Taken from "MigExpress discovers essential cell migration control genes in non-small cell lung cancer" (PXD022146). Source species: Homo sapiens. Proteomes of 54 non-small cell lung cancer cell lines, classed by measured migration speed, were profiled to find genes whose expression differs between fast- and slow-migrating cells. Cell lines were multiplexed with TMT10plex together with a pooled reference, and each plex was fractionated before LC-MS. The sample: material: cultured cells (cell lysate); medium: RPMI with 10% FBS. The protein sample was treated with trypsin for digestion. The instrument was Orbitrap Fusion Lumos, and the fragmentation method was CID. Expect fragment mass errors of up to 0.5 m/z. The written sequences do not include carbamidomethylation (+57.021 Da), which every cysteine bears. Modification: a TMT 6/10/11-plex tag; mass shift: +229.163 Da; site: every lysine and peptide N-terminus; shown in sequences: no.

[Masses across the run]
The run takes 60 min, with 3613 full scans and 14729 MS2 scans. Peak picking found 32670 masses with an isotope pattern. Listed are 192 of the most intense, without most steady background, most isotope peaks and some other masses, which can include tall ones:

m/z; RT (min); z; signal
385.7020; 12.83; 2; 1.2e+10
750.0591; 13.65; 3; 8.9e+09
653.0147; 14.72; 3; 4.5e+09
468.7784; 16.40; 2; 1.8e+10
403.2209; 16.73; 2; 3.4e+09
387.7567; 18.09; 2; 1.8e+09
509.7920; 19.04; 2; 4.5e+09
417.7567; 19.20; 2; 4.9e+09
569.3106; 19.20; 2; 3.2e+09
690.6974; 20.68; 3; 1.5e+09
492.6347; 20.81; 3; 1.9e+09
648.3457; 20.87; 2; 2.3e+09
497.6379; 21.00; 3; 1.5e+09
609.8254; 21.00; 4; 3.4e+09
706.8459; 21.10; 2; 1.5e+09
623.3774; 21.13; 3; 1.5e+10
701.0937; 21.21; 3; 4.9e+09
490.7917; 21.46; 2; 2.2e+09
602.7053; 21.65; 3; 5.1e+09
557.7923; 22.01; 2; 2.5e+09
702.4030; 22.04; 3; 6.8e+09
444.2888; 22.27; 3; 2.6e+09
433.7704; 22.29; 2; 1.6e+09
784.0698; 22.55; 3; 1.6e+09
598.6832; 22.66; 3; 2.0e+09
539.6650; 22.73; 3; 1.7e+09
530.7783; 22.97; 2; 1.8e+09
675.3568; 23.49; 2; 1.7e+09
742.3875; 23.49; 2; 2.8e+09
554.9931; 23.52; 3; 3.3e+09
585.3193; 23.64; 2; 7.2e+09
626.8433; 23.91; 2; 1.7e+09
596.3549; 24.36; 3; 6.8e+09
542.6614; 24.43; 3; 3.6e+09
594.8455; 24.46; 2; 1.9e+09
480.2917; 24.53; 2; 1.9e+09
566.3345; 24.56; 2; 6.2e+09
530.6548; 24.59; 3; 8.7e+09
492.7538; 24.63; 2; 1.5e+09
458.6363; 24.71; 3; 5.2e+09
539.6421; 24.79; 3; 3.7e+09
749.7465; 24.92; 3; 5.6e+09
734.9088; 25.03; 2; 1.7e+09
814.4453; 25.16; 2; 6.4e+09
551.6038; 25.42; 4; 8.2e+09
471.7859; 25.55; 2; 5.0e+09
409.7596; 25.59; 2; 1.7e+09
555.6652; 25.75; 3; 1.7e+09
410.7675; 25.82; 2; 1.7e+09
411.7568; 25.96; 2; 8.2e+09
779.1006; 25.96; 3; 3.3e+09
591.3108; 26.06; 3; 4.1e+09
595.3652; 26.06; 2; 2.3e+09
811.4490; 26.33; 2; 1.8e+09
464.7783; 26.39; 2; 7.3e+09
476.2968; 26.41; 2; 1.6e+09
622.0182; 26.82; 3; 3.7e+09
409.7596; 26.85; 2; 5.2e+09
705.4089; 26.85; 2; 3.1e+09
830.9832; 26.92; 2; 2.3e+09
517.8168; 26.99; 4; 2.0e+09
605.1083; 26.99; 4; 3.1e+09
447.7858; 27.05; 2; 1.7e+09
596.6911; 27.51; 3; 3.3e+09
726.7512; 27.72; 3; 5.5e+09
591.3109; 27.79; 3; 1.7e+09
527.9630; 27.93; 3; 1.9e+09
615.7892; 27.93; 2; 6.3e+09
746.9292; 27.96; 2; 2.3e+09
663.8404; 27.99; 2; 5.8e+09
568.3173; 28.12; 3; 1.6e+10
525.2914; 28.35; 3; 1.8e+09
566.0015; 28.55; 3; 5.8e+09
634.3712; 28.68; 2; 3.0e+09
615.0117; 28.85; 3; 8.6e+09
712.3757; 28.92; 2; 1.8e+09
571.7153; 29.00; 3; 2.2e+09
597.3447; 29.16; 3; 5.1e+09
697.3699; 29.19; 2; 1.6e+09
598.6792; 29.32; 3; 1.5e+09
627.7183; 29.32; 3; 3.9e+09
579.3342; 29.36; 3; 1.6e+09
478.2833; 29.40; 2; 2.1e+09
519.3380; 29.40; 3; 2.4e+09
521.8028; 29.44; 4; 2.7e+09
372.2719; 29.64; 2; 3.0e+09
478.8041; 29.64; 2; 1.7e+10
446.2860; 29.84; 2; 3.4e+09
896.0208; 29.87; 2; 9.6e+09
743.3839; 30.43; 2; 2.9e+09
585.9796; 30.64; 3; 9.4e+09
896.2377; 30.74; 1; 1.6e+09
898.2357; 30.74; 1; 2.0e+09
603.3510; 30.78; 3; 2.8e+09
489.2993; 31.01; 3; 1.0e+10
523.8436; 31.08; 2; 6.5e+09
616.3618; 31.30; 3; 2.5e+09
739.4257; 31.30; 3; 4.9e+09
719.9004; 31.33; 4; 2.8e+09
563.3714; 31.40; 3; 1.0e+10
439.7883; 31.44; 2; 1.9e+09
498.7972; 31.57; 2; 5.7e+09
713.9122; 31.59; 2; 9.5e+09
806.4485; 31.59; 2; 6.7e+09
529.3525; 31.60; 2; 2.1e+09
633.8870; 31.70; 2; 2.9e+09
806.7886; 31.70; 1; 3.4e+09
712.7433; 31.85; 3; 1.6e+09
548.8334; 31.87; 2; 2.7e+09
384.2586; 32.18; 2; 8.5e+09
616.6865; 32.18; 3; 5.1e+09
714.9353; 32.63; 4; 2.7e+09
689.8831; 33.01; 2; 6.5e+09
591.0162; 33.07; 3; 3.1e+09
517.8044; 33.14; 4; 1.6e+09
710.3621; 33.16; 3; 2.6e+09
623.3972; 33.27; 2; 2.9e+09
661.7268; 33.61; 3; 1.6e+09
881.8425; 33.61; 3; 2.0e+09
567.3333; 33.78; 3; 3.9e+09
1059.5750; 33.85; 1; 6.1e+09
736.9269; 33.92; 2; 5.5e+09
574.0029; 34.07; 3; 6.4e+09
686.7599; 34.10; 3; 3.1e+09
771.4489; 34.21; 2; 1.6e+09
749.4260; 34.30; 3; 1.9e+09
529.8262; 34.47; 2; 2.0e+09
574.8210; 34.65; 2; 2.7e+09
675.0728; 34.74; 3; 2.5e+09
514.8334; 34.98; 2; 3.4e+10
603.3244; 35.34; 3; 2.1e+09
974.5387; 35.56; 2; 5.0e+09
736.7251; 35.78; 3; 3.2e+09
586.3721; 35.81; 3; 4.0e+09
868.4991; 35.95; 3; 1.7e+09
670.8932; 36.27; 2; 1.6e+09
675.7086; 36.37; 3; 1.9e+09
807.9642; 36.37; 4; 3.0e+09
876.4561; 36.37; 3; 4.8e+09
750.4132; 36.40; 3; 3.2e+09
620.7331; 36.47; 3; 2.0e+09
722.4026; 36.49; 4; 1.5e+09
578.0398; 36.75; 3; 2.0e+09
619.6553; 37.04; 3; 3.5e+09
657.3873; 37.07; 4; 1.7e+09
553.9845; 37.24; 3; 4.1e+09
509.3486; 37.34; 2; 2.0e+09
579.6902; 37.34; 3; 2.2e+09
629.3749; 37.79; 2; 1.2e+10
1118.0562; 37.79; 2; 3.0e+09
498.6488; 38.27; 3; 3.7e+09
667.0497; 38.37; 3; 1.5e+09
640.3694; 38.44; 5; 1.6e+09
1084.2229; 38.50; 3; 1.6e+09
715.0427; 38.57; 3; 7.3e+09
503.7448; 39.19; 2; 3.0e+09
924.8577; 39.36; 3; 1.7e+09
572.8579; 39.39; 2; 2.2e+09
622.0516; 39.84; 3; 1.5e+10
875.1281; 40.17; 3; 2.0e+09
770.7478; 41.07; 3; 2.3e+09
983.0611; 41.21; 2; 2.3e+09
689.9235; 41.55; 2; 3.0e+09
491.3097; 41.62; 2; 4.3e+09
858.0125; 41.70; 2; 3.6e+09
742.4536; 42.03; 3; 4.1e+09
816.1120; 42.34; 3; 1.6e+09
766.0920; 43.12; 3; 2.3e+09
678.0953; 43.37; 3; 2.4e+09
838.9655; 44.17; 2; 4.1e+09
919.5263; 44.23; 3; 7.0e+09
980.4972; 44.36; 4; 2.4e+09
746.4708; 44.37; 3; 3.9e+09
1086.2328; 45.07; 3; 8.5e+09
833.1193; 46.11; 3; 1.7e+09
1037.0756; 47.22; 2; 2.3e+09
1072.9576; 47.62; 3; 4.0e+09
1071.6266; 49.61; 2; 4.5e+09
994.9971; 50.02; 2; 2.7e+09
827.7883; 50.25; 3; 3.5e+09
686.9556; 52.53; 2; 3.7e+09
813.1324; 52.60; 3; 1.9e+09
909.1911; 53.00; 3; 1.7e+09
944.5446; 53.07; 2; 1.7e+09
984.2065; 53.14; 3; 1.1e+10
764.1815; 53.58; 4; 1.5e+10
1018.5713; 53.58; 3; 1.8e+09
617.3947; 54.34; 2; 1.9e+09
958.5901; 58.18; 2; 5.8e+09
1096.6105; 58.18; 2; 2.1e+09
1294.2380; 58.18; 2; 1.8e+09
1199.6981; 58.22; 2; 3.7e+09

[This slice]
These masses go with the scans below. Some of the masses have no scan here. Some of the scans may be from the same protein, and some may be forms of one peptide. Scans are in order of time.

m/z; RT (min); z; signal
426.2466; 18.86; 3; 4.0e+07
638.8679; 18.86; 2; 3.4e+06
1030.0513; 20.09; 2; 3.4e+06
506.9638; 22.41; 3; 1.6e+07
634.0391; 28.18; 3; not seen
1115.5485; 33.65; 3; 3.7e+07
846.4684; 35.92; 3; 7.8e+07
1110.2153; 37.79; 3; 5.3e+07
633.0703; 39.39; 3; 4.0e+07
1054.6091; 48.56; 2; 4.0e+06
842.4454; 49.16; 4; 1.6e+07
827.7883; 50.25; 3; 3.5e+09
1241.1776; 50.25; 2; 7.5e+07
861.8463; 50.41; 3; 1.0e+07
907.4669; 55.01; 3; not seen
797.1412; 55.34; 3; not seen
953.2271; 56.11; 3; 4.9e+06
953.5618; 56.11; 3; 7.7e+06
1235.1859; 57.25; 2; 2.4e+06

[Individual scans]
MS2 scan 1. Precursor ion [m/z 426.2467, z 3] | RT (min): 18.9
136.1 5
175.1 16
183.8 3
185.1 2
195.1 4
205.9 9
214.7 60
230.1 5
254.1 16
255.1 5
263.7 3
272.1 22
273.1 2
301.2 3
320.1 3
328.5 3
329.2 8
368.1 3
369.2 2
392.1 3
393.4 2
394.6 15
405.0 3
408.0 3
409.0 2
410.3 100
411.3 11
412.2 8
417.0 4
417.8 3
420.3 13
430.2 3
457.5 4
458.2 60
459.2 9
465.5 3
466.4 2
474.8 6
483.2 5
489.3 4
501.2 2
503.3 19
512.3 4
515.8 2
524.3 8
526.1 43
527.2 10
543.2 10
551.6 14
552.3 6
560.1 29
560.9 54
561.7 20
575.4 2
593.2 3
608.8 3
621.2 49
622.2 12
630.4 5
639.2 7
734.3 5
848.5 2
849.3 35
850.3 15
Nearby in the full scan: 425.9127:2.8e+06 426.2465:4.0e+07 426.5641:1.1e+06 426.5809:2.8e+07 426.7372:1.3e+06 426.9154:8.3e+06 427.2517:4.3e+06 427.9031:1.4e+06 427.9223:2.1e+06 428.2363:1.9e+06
Possible identities: {"VEYIDRPR": "99%"}
Peak assignments: y1 175.1; y2 272.1; y3²⁺ 214.7; y4 543.2; y6²⁺ 410.3; y7²⁺ 474.8; b1 329.2; b2 458.2; b3 621.2; b4 734.3; b5 849.3; b6²⁺ 503.3; b7²⁺ 551.6; y2-H2O 254.1; y4-NH3 526.1; a1 301.2; a2 430.2; precursor-H2O³⁺ 420.3; Y immonium 136.1; b2 isotope 459.2; y4-NH3 isotope 527.2; b3 isotope 622.2; b5 isotope 850.3

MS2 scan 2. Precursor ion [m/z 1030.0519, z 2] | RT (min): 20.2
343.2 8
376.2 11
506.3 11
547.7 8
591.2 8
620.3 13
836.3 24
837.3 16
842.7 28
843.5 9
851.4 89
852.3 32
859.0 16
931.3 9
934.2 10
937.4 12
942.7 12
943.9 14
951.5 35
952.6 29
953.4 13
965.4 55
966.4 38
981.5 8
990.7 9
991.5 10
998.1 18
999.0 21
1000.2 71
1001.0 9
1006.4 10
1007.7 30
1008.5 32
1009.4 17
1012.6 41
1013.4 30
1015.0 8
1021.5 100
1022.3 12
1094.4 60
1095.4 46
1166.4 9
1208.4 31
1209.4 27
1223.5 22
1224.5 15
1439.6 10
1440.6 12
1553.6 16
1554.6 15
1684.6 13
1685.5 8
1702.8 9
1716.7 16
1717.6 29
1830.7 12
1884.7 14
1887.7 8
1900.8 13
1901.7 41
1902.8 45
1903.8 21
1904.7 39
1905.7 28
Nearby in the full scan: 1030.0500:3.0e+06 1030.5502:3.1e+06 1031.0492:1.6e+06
Possible identities: {"LYNSEESRPYTNK": "99%"}
Peak assignments: y1 376.2; y3 591.2; y5 851.4; y6 1007.7; y7 1094.4; y7²⁺ 547.7; y8 1223.5; y10 1439.6; y11 1553.6; y12 1716.7; y12²⁺ 859.0; b1 343.2; b2 506.3; b3 620.3; b5 836.3; b6 965.4; b8 1208.4; a6 937.4; b5 isotope 837.3; y5 isotope 852.3; b6 isotope 966.4; y7 isotope 1095.4; b8 isotope 1209.4; y8 isotope 1224.5; y11 isotope 1554.6

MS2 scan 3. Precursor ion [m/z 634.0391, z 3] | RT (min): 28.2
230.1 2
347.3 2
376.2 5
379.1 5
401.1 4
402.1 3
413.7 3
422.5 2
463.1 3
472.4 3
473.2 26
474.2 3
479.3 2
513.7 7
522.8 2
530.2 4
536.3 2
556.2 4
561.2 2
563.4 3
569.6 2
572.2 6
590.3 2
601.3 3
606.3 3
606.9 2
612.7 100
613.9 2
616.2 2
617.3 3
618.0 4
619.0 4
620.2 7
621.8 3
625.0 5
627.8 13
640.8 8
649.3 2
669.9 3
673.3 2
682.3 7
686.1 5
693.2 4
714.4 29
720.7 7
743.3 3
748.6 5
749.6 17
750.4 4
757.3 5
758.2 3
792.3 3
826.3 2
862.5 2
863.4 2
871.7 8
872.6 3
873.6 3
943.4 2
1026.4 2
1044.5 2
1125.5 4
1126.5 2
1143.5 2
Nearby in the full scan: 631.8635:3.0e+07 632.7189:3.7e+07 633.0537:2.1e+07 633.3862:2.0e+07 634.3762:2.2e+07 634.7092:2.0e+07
Possible identities: {"TIEGITVTVHM(ox)PK": "99%"}
Peak assignments: y1 376.2; y2 473.2; y3 620.2; y4 757.3; y6²⁺ 479.3; b5 743.3; b7 943.4; b7²⁺ 472.4; b8 1044.5; b9 1143.5; b9²⁺ 572.2; b10²⁺ 640.8; b11²⁺ 714.4; y2 isotope 474.2; y4 isotope 758.2

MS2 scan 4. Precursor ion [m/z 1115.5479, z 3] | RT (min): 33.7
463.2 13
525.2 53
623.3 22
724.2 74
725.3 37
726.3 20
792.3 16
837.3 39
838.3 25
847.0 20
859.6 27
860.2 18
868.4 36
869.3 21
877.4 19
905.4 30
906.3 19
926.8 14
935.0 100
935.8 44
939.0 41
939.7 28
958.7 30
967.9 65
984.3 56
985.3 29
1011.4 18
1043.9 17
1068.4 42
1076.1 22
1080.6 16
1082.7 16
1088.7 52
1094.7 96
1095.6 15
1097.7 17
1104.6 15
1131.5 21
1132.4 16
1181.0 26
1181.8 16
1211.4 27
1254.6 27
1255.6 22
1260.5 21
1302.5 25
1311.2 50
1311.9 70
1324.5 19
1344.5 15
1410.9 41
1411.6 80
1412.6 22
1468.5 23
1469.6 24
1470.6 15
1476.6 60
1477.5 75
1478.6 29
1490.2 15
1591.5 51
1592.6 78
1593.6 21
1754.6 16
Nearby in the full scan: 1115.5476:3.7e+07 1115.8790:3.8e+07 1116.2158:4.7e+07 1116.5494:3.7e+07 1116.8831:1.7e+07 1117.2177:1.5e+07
Possible identities: {"HSAPGLLSM(ox)ANSGPSTN(deam)GCQFFITCSK": "85%", "HSAP(ox)GLLSMANSGPSTN(deam)GCQFFITCSK": "15%"}
Peak assignments, taking the likeliest candidate: y2 463.2; y3 623.3; y4 724.2; y5 837.3; y6 984.3; y7 1131.5; y10 1476.6; y11 1591.5; y12²⁺ 847.0; y14²⁺ 939.0; y15²⁺ 967.9; y16²⁺ 1011.4; y17²⁺ 1068.4; y24²⁺ 1410.9; b3 525.2; b6 792.3; b7 905.4; b12 1411.6; b13 1468.5; b17²⁺ 935.0; b19²⁺ 1043.9; b21²⁺ 1181.0; b22²⁺ 1254.6; b23²⁺ 1311.2; y20-H2O²⁺ 1211.4; b16-H2O²⁺ 868.4; b16²⁺ or a7 877.4; b23-NH3²⁺ or b23-H2O²⁺ 1302.5; b11 or y22-H2O²⁺ 1324.5; y4 isotope 725.3; y5 isotope 838.3; b7 isotope 906.3; y6 isotope 985.3; y7 isotope 1132.4; b12 isotope 1412.6; b13 isotope 1469.6

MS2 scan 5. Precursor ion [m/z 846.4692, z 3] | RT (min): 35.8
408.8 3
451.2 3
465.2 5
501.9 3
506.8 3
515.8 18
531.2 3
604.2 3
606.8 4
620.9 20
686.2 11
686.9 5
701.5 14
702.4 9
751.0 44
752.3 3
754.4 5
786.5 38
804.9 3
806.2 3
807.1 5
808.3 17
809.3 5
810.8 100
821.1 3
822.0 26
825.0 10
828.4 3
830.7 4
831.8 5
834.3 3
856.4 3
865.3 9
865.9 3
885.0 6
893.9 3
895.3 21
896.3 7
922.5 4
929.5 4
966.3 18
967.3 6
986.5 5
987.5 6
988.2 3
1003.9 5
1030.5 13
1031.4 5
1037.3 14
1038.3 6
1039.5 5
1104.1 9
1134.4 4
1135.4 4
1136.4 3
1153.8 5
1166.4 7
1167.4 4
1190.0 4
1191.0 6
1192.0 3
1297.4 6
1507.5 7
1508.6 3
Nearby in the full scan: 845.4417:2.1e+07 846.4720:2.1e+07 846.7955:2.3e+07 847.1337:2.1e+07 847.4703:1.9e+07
Possible identities: {"AKTGLTPLMEAASGGYAEVGR": "99%"}
Peak assignments: y5 531.2; y8 808.3; y9 895.3; y10 966.3; y11 1037.3; y12 1166.4; y13 1297.4; y15 1507.5; y15²⁺ 754.4; y16²⁺ 804.9; b5 929.5; b5²⁺ 465.2; b6 1030.5; b6²⁺ 515.8; b8²⁺ 620.9; b9²⁺ 686.2; b10²⁺ 751.0; b11²⁺ 786.5; b12²⁺ 822.0; b13²⁺ 865.3; b14²⁺ 893.9; b15²⁺ 922.5; b16²⁺ 1003.9; b18²⁺ 1104.1; y8 isotope 809.3; y9 isotope 896.3; y10 isotope 967.3; b6 isotope 1031.4; y11 isotope 1038.3; y12 isotope 1167.4; y15 isotope 1508.6

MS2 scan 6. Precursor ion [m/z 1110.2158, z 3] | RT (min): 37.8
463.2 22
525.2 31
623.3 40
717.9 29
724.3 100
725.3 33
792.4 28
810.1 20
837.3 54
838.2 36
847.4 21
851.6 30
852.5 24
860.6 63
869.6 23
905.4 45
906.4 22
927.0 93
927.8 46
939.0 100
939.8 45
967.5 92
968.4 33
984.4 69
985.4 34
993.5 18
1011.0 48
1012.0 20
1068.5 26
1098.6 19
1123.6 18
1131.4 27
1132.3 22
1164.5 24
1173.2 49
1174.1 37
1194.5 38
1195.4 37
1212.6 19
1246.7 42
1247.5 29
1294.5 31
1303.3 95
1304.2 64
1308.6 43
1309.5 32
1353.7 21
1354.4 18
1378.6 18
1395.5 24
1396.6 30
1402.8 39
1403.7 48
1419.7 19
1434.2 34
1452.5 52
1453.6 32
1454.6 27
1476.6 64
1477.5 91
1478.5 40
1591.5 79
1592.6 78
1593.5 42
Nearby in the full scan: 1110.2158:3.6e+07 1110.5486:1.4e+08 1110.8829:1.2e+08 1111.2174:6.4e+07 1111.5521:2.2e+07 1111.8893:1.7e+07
Relative to scan 4, this peptide measures about 16.00 Da lighter. Shared peaks include that scan's y6, y7, y10, y11, y14²⁺, y15²⁺, y16²⁺ and y17²⁺. Moved by the same mass, divided by the ion's charge: that scan's b12 to 1395.5, b13 to 1452.5, b17²⁺ to 927.0, b21²⁺ to 1173.2, b22²⁺ to 1246.7.
Possible identities: {"HSAPGLLSMANSGPSTN(deam)GCQFFITCSK": "95%"}
Peak assignments: y2 463.2; y3 623.3; y4 724.3; y5 837.3; y6 984.4; y7 1131.4; y9 1419.7; y10 1476.6; y11 1591.5; y14²⁺ 939.0; y15²⁺ 967.5; y16²⁺ 1011.0; y17²⁺ 1068.5; y20²⁺ 1212.6; y23²⁺ 1354.4; y24²⁺ 1402.8; b3 525.2; b6 792.4; b7 905.4; b9 1123.6; b10 1194.5; b11 1308.6; b12 1395.5; b13 1452.5; b16²⁺ 869.6; b17²⁺ 927.0; b21²⁺ 1173.2; b22²⁺ 1246.7; b23²⁺ 1303.3; b24²⁺ 1353.7; b26²⁺ 1477.5; b12-NH3 1378.6; b13-H2O²⁺ 717.9; b21-NH3²⁺ or b21-H2O²⁺ 1164.5; y4 isotope 725.3; y5 isotope 838.2; b7 isotope 906.4; y6 isotope 985.4; y7 isotope 1132.3; b11 isotope 1309.5; b13 isotope 1453.6; y11 isotope 1592.6

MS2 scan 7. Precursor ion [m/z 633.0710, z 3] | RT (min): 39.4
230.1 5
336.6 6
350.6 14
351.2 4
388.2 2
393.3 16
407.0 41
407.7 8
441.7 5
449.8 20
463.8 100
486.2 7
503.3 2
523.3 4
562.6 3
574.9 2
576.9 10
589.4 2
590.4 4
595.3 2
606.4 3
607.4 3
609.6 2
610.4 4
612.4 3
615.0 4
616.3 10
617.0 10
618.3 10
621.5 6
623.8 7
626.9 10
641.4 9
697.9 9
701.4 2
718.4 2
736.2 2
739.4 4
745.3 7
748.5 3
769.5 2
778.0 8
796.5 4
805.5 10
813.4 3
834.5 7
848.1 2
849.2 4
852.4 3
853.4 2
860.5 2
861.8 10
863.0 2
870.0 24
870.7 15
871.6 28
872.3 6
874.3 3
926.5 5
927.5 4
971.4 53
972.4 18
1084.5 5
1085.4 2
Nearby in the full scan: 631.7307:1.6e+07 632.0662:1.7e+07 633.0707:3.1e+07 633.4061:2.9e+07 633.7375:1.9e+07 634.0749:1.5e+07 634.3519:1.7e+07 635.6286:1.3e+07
Possible identities: {"LKILPEEITNLR": "99%"}
Peak assignments: y4 503.3; y5 616.3; y6 745.3; y7 874.3; y8 971.4; y9 1084.5; y11²⁺ 778.0; b2²⁺ 350.6; b3 813.4; b3²⁺ 407.0; b4 926.5; b4²⁺ 463.8; b6²⁺ 576.9; b7²⁺ 641.4; b8²⁺ 697.9; b9²⁺ 748.5; b10²⁺ 805.5; b11²⁺ 861.8; precursor-H2O³⁺ 626.9; b4 isotope 927.5; y8 isotope 972.4; y9 isotope 1085.4

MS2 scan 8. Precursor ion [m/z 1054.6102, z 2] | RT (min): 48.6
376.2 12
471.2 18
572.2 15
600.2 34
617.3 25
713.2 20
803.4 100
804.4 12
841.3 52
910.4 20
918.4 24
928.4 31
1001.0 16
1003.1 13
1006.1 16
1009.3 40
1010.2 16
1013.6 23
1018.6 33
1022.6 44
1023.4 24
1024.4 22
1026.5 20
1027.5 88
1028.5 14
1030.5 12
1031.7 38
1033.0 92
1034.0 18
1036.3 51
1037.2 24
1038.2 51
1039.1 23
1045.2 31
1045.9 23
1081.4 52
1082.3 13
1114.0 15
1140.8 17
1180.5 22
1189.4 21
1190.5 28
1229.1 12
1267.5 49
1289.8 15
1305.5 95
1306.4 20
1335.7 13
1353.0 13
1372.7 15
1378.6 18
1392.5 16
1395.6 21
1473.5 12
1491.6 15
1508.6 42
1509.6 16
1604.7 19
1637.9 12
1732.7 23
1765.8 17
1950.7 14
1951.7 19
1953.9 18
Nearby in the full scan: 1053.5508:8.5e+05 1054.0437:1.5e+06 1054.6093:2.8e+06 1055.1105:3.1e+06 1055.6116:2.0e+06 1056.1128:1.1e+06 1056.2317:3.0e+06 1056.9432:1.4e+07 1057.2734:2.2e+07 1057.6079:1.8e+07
Possible identities: {"LQELQSVYDSVLQK": "99%"}
Peak assignments: y1 376.2; y3 617.3; y5 803.4; y6 918.4; y7 1081.4; y8 1180.5; y9 1267.5; y10 1395.6; y11 1508.6; y12 1637.9; y13 1765.8; b2 471.2; b3 600.2; b4 713.2; b5 841.3; b6 928.4; b7 1027.5; b8 1190.5; b9 1305.5; b10 1392.5; b11 1491.6; b12 1604.7; b13 1732.7; y10-NH3 1378.6; b6-H2O 910.4; a3 572.2; precursor-H2O²⁺ 1045.2; y5 isotope 804.4; b7 isotope 1028.5; y7 isotope 1082.3; b9 isotope 1306.4; y11 isotope 1509.6

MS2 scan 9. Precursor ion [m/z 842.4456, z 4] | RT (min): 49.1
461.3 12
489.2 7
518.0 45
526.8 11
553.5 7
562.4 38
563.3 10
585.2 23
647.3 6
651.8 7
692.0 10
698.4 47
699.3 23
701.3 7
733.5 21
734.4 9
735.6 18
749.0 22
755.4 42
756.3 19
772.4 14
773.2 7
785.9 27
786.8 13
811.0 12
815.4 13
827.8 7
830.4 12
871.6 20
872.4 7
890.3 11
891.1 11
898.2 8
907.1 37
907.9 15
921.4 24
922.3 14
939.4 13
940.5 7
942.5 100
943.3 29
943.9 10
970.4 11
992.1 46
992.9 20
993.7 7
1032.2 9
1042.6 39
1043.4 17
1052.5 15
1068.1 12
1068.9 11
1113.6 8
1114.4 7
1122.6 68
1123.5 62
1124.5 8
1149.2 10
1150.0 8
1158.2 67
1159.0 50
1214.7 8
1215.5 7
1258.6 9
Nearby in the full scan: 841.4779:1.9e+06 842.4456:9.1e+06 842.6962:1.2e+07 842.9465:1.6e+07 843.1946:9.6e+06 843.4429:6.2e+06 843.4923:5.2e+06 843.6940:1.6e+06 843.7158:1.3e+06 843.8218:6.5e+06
Possible identities: {"ELLLGPSIACTVAELTSQNNRDHCALVR": "99%"}
Peak assignments: y13²⁺ 785.9; y15²⁺ 907.1; y16²⁺ 942.5; y17²⁺ 992.1; y18²⁺ 1042.6; y19²⁺ 1122.6; y20²⁺ 1158.2; y20³⁺ 772.4; y21²⁺ 1214.7; y22²⁺ 1258.6; y23³⁺ 871.6; b3 585.2; b4 698.4; b7 939.4; b8 1052.5; y19-H2O²⁺ 1113.6; b7-H2O 921.4; b9²⁺ or y14³⁺ 562.4; b5 or y6 755.4; b4 isotope 699.3; b7-H2O isotope 922.3

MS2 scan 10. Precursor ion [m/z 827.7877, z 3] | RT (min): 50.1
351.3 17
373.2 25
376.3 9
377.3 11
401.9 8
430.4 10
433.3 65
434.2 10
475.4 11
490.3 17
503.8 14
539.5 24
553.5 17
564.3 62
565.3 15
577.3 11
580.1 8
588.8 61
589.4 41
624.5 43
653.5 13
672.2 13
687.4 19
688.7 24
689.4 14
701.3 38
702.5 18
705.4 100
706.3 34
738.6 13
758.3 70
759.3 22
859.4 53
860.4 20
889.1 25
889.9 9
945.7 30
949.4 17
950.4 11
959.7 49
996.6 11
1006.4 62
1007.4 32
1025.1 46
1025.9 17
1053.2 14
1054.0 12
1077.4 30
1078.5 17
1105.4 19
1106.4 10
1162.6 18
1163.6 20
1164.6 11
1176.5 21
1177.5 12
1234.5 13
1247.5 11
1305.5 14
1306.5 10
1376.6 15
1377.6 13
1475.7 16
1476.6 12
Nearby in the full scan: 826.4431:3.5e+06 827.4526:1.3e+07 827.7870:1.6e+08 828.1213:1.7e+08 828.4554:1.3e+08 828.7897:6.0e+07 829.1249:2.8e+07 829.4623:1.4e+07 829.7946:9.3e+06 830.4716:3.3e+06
Possible identities: {"FLSQPFQVAEVFTGHMGK": "99%"}
Peak assignments: y1 376.3; y2 433.3; y3 564.3; y4 701.3; y4²⁺ 351.3; y5 758.3; y6 859.4; y7 1006.4; y7²⁺ 503.8; y8 1105.4; y8²⁺ 553.5; y9 1234.5; y10 1305.5; y10²⁺ 653.5; y14²⁺ 889.1; y16²⁺ 996.6; y17²⁺ 1053.2; b1 377.3; b2 490.3; b3 577.3; b4 705.4; b6 949.4; b7 1077.4; b8 1176.5; b8²⁺ 588.8; b9 1247.5; b9²⁺ 624.5; b10 1376.6; b10²⁺ 688.7; b11 1475.7; b11²⁺ 738.6; b15²⁺ 959.7; b16²⁺ 1025.1; b4-H2O 687.4; y2 isotope 434.2; y3 isotope 565.3; y4 isotope 702.5; b4 isotope 706.3; y5 isotope 759.3; y6 isotope 860.4; b6 isotope 950.4; y7 isotope 1007.4; b7 isotope 1078.5; y8 isotope 1106.4; b8 isotope 1177.5; y10 isotope 1306.5; b10 isotope 1377.6; b11 isotope 1476.6

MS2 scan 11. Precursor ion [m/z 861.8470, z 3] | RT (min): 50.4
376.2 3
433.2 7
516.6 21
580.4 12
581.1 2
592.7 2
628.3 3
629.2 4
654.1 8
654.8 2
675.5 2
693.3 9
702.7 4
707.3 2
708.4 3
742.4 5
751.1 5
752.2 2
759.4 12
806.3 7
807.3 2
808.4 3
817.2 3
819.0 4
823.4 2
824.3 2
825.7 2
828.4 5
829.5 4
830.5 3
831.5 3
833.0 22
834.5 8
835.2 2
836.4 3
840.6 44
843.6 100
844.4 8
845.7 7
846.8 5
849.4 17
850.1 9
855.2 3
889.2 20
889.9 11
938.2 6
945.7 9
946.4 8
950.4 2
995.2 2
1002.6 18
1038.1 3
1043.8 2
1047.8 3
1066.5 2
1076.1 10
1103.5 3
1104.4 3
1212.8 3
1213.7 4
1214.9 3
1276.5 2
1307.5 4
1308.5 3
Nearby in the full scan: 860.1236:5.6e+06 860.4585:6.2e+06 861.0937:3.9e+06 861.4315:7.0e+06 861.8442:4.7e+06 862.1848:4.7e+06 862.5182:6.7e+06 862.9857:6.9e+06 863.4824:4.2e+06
Possible identities: {"TQKTDQFPLFLIIM(ox)GK": "99%"}
Peak assignments: y1 376.2; y2 433.2; y3 580.4; y4 693.3; y5 806.3; y7 1066.5; b5²⁺ 516.6; b7²⁺ 654.1; b9²⁺ 759.4; b10²⁺ 833.0; b11²⁺ 889.2; b12²⁺ 945.7; b13²⁺ 1002.6; b14²⁺ 1076.1; y5 isotope 807.3

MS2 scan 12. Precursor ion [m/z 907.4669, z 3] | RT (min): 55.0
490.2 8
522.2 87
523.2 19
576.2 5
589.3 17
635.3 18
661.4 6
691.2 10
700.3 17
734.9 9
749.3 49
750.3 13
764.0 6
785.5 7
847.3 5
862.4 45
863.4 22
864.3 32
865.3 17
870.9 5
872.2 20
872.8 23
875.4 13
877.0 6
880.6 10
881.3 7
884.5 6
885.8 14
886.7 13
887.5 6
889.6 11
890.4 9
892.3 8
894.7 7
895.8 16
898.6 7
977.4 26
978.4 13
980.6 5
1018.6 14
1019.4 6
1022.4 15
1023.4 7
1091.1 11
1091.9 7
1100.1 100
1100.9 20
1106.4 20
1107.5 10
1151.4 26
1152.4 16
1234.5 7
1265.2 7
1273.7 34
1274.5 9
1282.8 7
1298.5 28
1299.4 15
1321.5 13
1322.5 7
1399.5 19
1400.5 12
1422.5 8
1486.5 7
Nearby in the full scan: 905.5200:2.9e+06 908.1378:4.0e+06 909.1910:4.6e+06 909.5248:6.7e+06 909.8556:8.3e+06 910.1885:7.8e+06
Possible identities: {"LFVCICEFTSQELDNLPLHR": "99%"}
Peak assignments: y4 522.2; y5 635.3; y7 864.3; y8 977.4; y9 1106.4; y10 1234.5; y11 1321.5; y11²⁺ 661.4; y12 1422.5; y13²⁺ 785.5; b2 490.2; b3 589.3; b5 862.4; b6 1022.4; b7 1151.4; b8 1298.5; b9 1399.5; b10 1486.5; b12²⁺ 872.8; b16²⁺ 1100.1; b19²⁺ 1273.7; y7-NH3 847.3; b10-H2O²⁺ 734.9; b16-H2O²⁺ 1091.1; y6 or b4 749.3; y4 isotope 523.2; b5 isotope 863.4; y7 isotope 865.3; y8 isotope 978.4; b6 isotope 1023.4; y9 isotope 1107.5; b7 isotope 1152.4; b8 isotope 1299.4; y11 isotope 1322.5; b9 isotope 1400.5

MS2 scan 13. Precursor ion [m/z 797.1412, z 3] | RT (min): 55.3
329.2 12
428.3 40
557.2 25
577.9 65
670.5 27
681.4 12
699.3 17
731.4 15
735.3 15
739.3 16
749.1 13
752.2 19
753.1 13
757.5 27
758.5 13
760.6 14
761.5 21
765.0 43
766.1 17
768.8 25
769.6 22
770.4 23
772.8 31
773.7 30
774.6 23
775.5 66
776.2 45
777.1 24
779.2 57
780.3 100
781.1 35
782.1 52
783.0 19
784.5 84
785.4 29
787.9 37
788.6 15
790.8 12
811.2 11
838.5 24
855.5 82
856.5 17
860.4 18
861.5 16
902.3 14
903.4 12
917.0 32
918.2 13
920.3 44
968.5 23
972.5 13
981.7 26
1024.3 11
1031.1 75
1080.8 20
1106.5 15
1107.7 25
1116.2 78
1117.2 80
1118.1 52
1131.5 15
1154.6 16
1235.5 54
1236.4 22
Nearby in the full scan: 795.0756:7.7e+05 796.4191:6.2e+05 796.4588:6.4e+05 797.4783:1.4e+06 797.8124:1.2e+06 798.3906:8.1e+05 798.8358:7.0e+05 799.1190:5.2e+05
Possible identities: {"VVELSYWEWLPLLKR": "99%"}
Peak assignments: y5 855.5; y6 968.5; y7 1154.6; y7²⁺ 577.9; y9²⁺ 735.3; y11²⁺ 860.4; y12²⁺ 917.0; y13²⁺ 981.7; y14²⁺ 1031.1; b1 329.2; b2 428.3; b3 557.2; b4 670.5; b5 757.5; b6 920.3; b7 1106.5; b8 1235.5; y5-NH3 838.5; b5-H2O 739.3; y5 isotope 856.5; b8 isotope 1236.4

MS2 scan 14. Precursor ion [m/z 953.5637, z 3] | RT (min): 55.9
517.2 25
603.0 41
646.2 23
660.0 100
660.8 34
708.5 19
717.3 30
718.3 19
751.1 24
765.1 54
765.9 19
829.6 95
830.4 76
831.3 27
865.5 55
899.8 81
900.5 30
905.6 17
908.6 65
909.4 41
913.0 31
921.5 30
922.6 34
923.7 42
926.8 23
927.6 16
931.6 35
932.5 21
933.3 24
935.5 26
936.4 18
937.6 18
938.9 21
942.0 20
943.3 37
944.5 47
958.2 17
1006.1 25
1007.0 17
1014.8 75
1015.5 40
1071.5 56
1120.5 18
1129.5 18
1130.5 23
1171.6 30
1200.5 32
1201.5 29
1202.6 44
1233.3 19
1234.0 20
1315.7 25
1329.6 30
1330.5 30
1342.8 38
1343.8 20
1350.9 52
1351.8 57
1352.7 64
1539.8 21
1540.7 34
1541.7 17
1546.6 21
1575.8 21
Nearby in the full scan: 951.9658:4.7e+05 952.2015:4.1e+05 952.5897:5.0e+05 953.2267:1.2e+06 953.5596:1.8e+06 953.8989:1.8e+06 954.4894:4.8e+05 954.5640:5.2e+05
Possible identities: {"YNLNIKNPIEASVLLAEASLAR isolated at M+1": "98%"}
Peak assignments: y5 517.2; y6 646.2; y7 717.3; y9 943.3; y11 1129.5; y12 1200.5; y13 1329.6; y15 1539.8; y21²⁺ 1233.3; b6²⁺ 603.0; b7²⁺ 660.0; b8²⁺ 708.5; b9²⁺ 765.1; b10²⁺ 829.6; b11²⁺ 865.5; b12²⁺ 908.6; b13²⁺ 958.2; b14²⁺ 1014.8; b15²⁺ 1071.5; b17²⁺ 1171.6; y12 isotope 1201.5; y13 isotope 1330.5

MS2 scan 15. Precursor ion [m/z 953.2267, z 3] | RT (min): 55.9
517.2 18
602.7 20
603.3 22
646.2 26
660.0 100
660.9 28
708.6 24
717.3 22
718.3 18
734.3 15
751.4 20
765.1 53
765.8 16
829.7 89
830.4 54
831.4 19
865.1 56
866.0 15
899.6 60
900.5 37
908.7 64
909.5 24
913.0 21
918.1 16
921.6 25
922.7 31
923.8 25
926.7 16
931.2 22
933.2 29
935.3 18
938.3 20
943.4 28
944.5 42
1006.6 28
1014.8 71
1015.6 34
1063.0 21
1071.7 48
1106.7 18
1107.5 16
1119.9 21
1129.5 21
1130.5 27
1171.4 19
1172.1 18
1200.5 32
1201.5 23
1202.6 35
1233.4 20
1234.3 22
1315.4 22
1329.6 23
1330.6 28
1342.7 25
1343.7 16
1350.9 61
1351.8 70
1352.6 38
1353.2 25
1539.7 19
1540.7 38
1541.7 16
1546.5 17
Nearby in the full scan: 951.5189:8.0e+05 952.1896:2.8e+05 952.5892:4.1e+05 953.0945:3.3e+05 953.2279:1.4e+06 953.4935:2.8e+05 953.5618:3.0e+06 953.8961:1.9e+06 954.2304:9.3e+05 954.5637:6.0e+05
Possible identities: {"YNLNIKNPIEASVLLAEASLAR": "99%"}
Peak assignments: y5 517.2; y6 646.2; y7 717.3; y8 830.4; y9 943.4; y11 1129.5; y12 1200.5; y13 1329.6; y15 1539.7; y19²⁺ 1119.9; y21²⁺ 1233.4; b4 734.3; b6²⁺ 602.7; b7²⁺ 660.0; b8²⁺ 708.6; b9²⁺ 765.1; b10²⁺ 829.7; b11²⁺ 865.1; b12²⁺ 908.7; b14²⁺ 1014.8; b16²⁺ 1106.7; b17²⁺ 1171.4; b21²⁺ 1342.7; b12-H2O²⁺ 899.6; y8 isotope 831.4; y12 isotope 1201.5

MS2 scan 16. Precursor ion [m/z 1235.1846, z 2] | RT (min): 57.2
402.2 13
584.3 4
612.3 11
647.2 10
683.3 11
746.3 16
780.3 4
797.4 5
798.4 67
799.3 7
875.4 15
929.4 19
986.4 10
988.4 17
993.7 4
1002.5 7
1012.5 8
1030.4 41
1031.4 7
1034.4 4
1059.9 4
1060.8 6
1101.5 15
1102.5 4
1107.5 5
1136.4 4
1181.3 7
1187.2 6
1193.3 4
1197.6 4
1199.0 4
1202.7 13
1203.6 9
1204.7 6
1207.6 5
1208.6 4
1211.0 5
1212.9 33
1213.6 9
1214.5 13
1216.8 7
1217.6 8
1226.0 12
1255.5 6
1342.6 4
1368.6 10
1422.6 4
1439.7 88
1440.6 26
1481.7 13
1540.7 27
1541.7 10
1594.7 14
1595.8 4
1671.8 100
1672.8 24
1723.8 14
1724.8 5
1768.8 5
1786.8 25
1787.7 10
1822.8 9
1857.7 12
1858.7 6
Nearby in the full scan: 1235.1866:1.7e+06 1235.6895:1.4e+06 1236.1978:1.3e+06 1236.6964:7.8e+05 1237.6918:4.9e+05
Possible identities: {"ATPLADMTPQLLLEVSQGLSR": "99%"}
Peak assignments: y6 647.2; y7 746.3; y8 875.4; y9 988.4; y10 1101.5; y11 1214.5; y12 1342.6; y13 1439.7; y14 1540.7; y15 1671.8; y16 1786.8; y18²⁺ 986.4; y19²⁺ 1034.4; b2 402.2; b4 612.3; b5 683.3; b6 798.4; b7 929.4; b8 1030.4; b10 1255.5; b11 1368.6; b12 1481.7; b13 1594.7; b14 1723.8; b15 1822.8; y11-NH3 1197.6; y13-NH3 1422.6; y16-H2O 1768.8; b6-H2O 780.3; b8-H2O 1012.5; a4 584.3; a8 1002.5; precursor-H2O²⁺ 1226.0; b6 isotope 799.3; b8 isotope 1031.4; y10 isotope 1102.5; y13 isotope 1440.6; y14 isotope 1541.7; b13 isotope 1595.8; y15 isotope 1672.8; b14 isotope 1724.8; y16 isotope 1787.7

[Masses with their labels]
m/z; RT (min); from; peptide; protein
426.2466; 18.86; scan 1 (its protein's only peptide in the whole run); VEYIDRPR; BTBD1 (rests on one peptide)
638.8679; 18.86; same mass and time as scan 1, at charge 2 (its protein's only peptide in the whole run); VEYIDRPR; BTBD1 (rests on one peptide)
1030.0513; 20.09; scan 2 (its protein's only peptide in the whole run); LYNSEESRPYTNK; CDK12 (rests on one peptide)
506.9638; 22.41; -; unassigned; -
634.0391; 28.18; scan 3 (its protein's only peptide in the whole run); TIEGITVTVHM(ox)PK; AP3M1 (rests on one peptide)
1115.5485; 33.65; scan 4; HSAPGLLSM(ox)ANSGPSTN(deam)GCQFFITCSK (site uncertain); PPIH
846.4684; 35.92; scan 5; AKTGLTPLMEAASGGYAEVGR; ANKHD1 (or a close relative)
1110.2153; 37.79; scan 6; HSAPGLLSMANSGPSTN(deam)GCQFFITCSK; PPIH
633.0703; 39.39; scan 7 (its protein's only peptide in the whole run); LKILPEEITNLR; LRRC40 (rests on one peptide)
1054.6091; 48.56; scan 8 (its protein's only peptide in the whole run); LQELQSVYDSVLQK; SYNE1 (rests on one peptide)
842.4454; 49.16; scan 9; ELLLGPSIACTVAELTSQNNRDHCALVR; COG3
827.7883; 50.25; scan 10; FLSQPFQVAEVFTGHMGK; ATP5F1B
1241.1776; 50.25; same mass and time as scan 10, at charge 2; FLSQPFQVAEVFTGHMGK; ATP5F1B
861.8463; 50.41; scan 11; TQKTDQFPLFLIIM(ox)GK; FAF1
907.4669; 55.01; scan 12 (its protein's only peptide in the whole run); LFVCICEFTSQELDNLPLHR; DNMBP (rests on one peptide)
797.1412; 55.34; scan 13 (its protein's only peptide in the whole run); VVELSYWEWLPLLKR; FASTKD5 (rests on one peptide)
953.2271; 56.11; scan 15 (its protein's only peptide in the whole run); YNLNIKNPIEASVLLAEASLAR; PAN2 (rests on one peptide)
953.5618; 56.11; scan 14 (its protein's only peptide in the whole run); YNLNIKNPIEASVLLAEASLAR isolated at M+1; PAN2 (rests on one peptide)
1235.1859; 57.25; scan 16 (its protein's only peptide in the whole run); ATPLADMTPQLLLEVSQGLSR; TLNRD1 (rests on one peptide)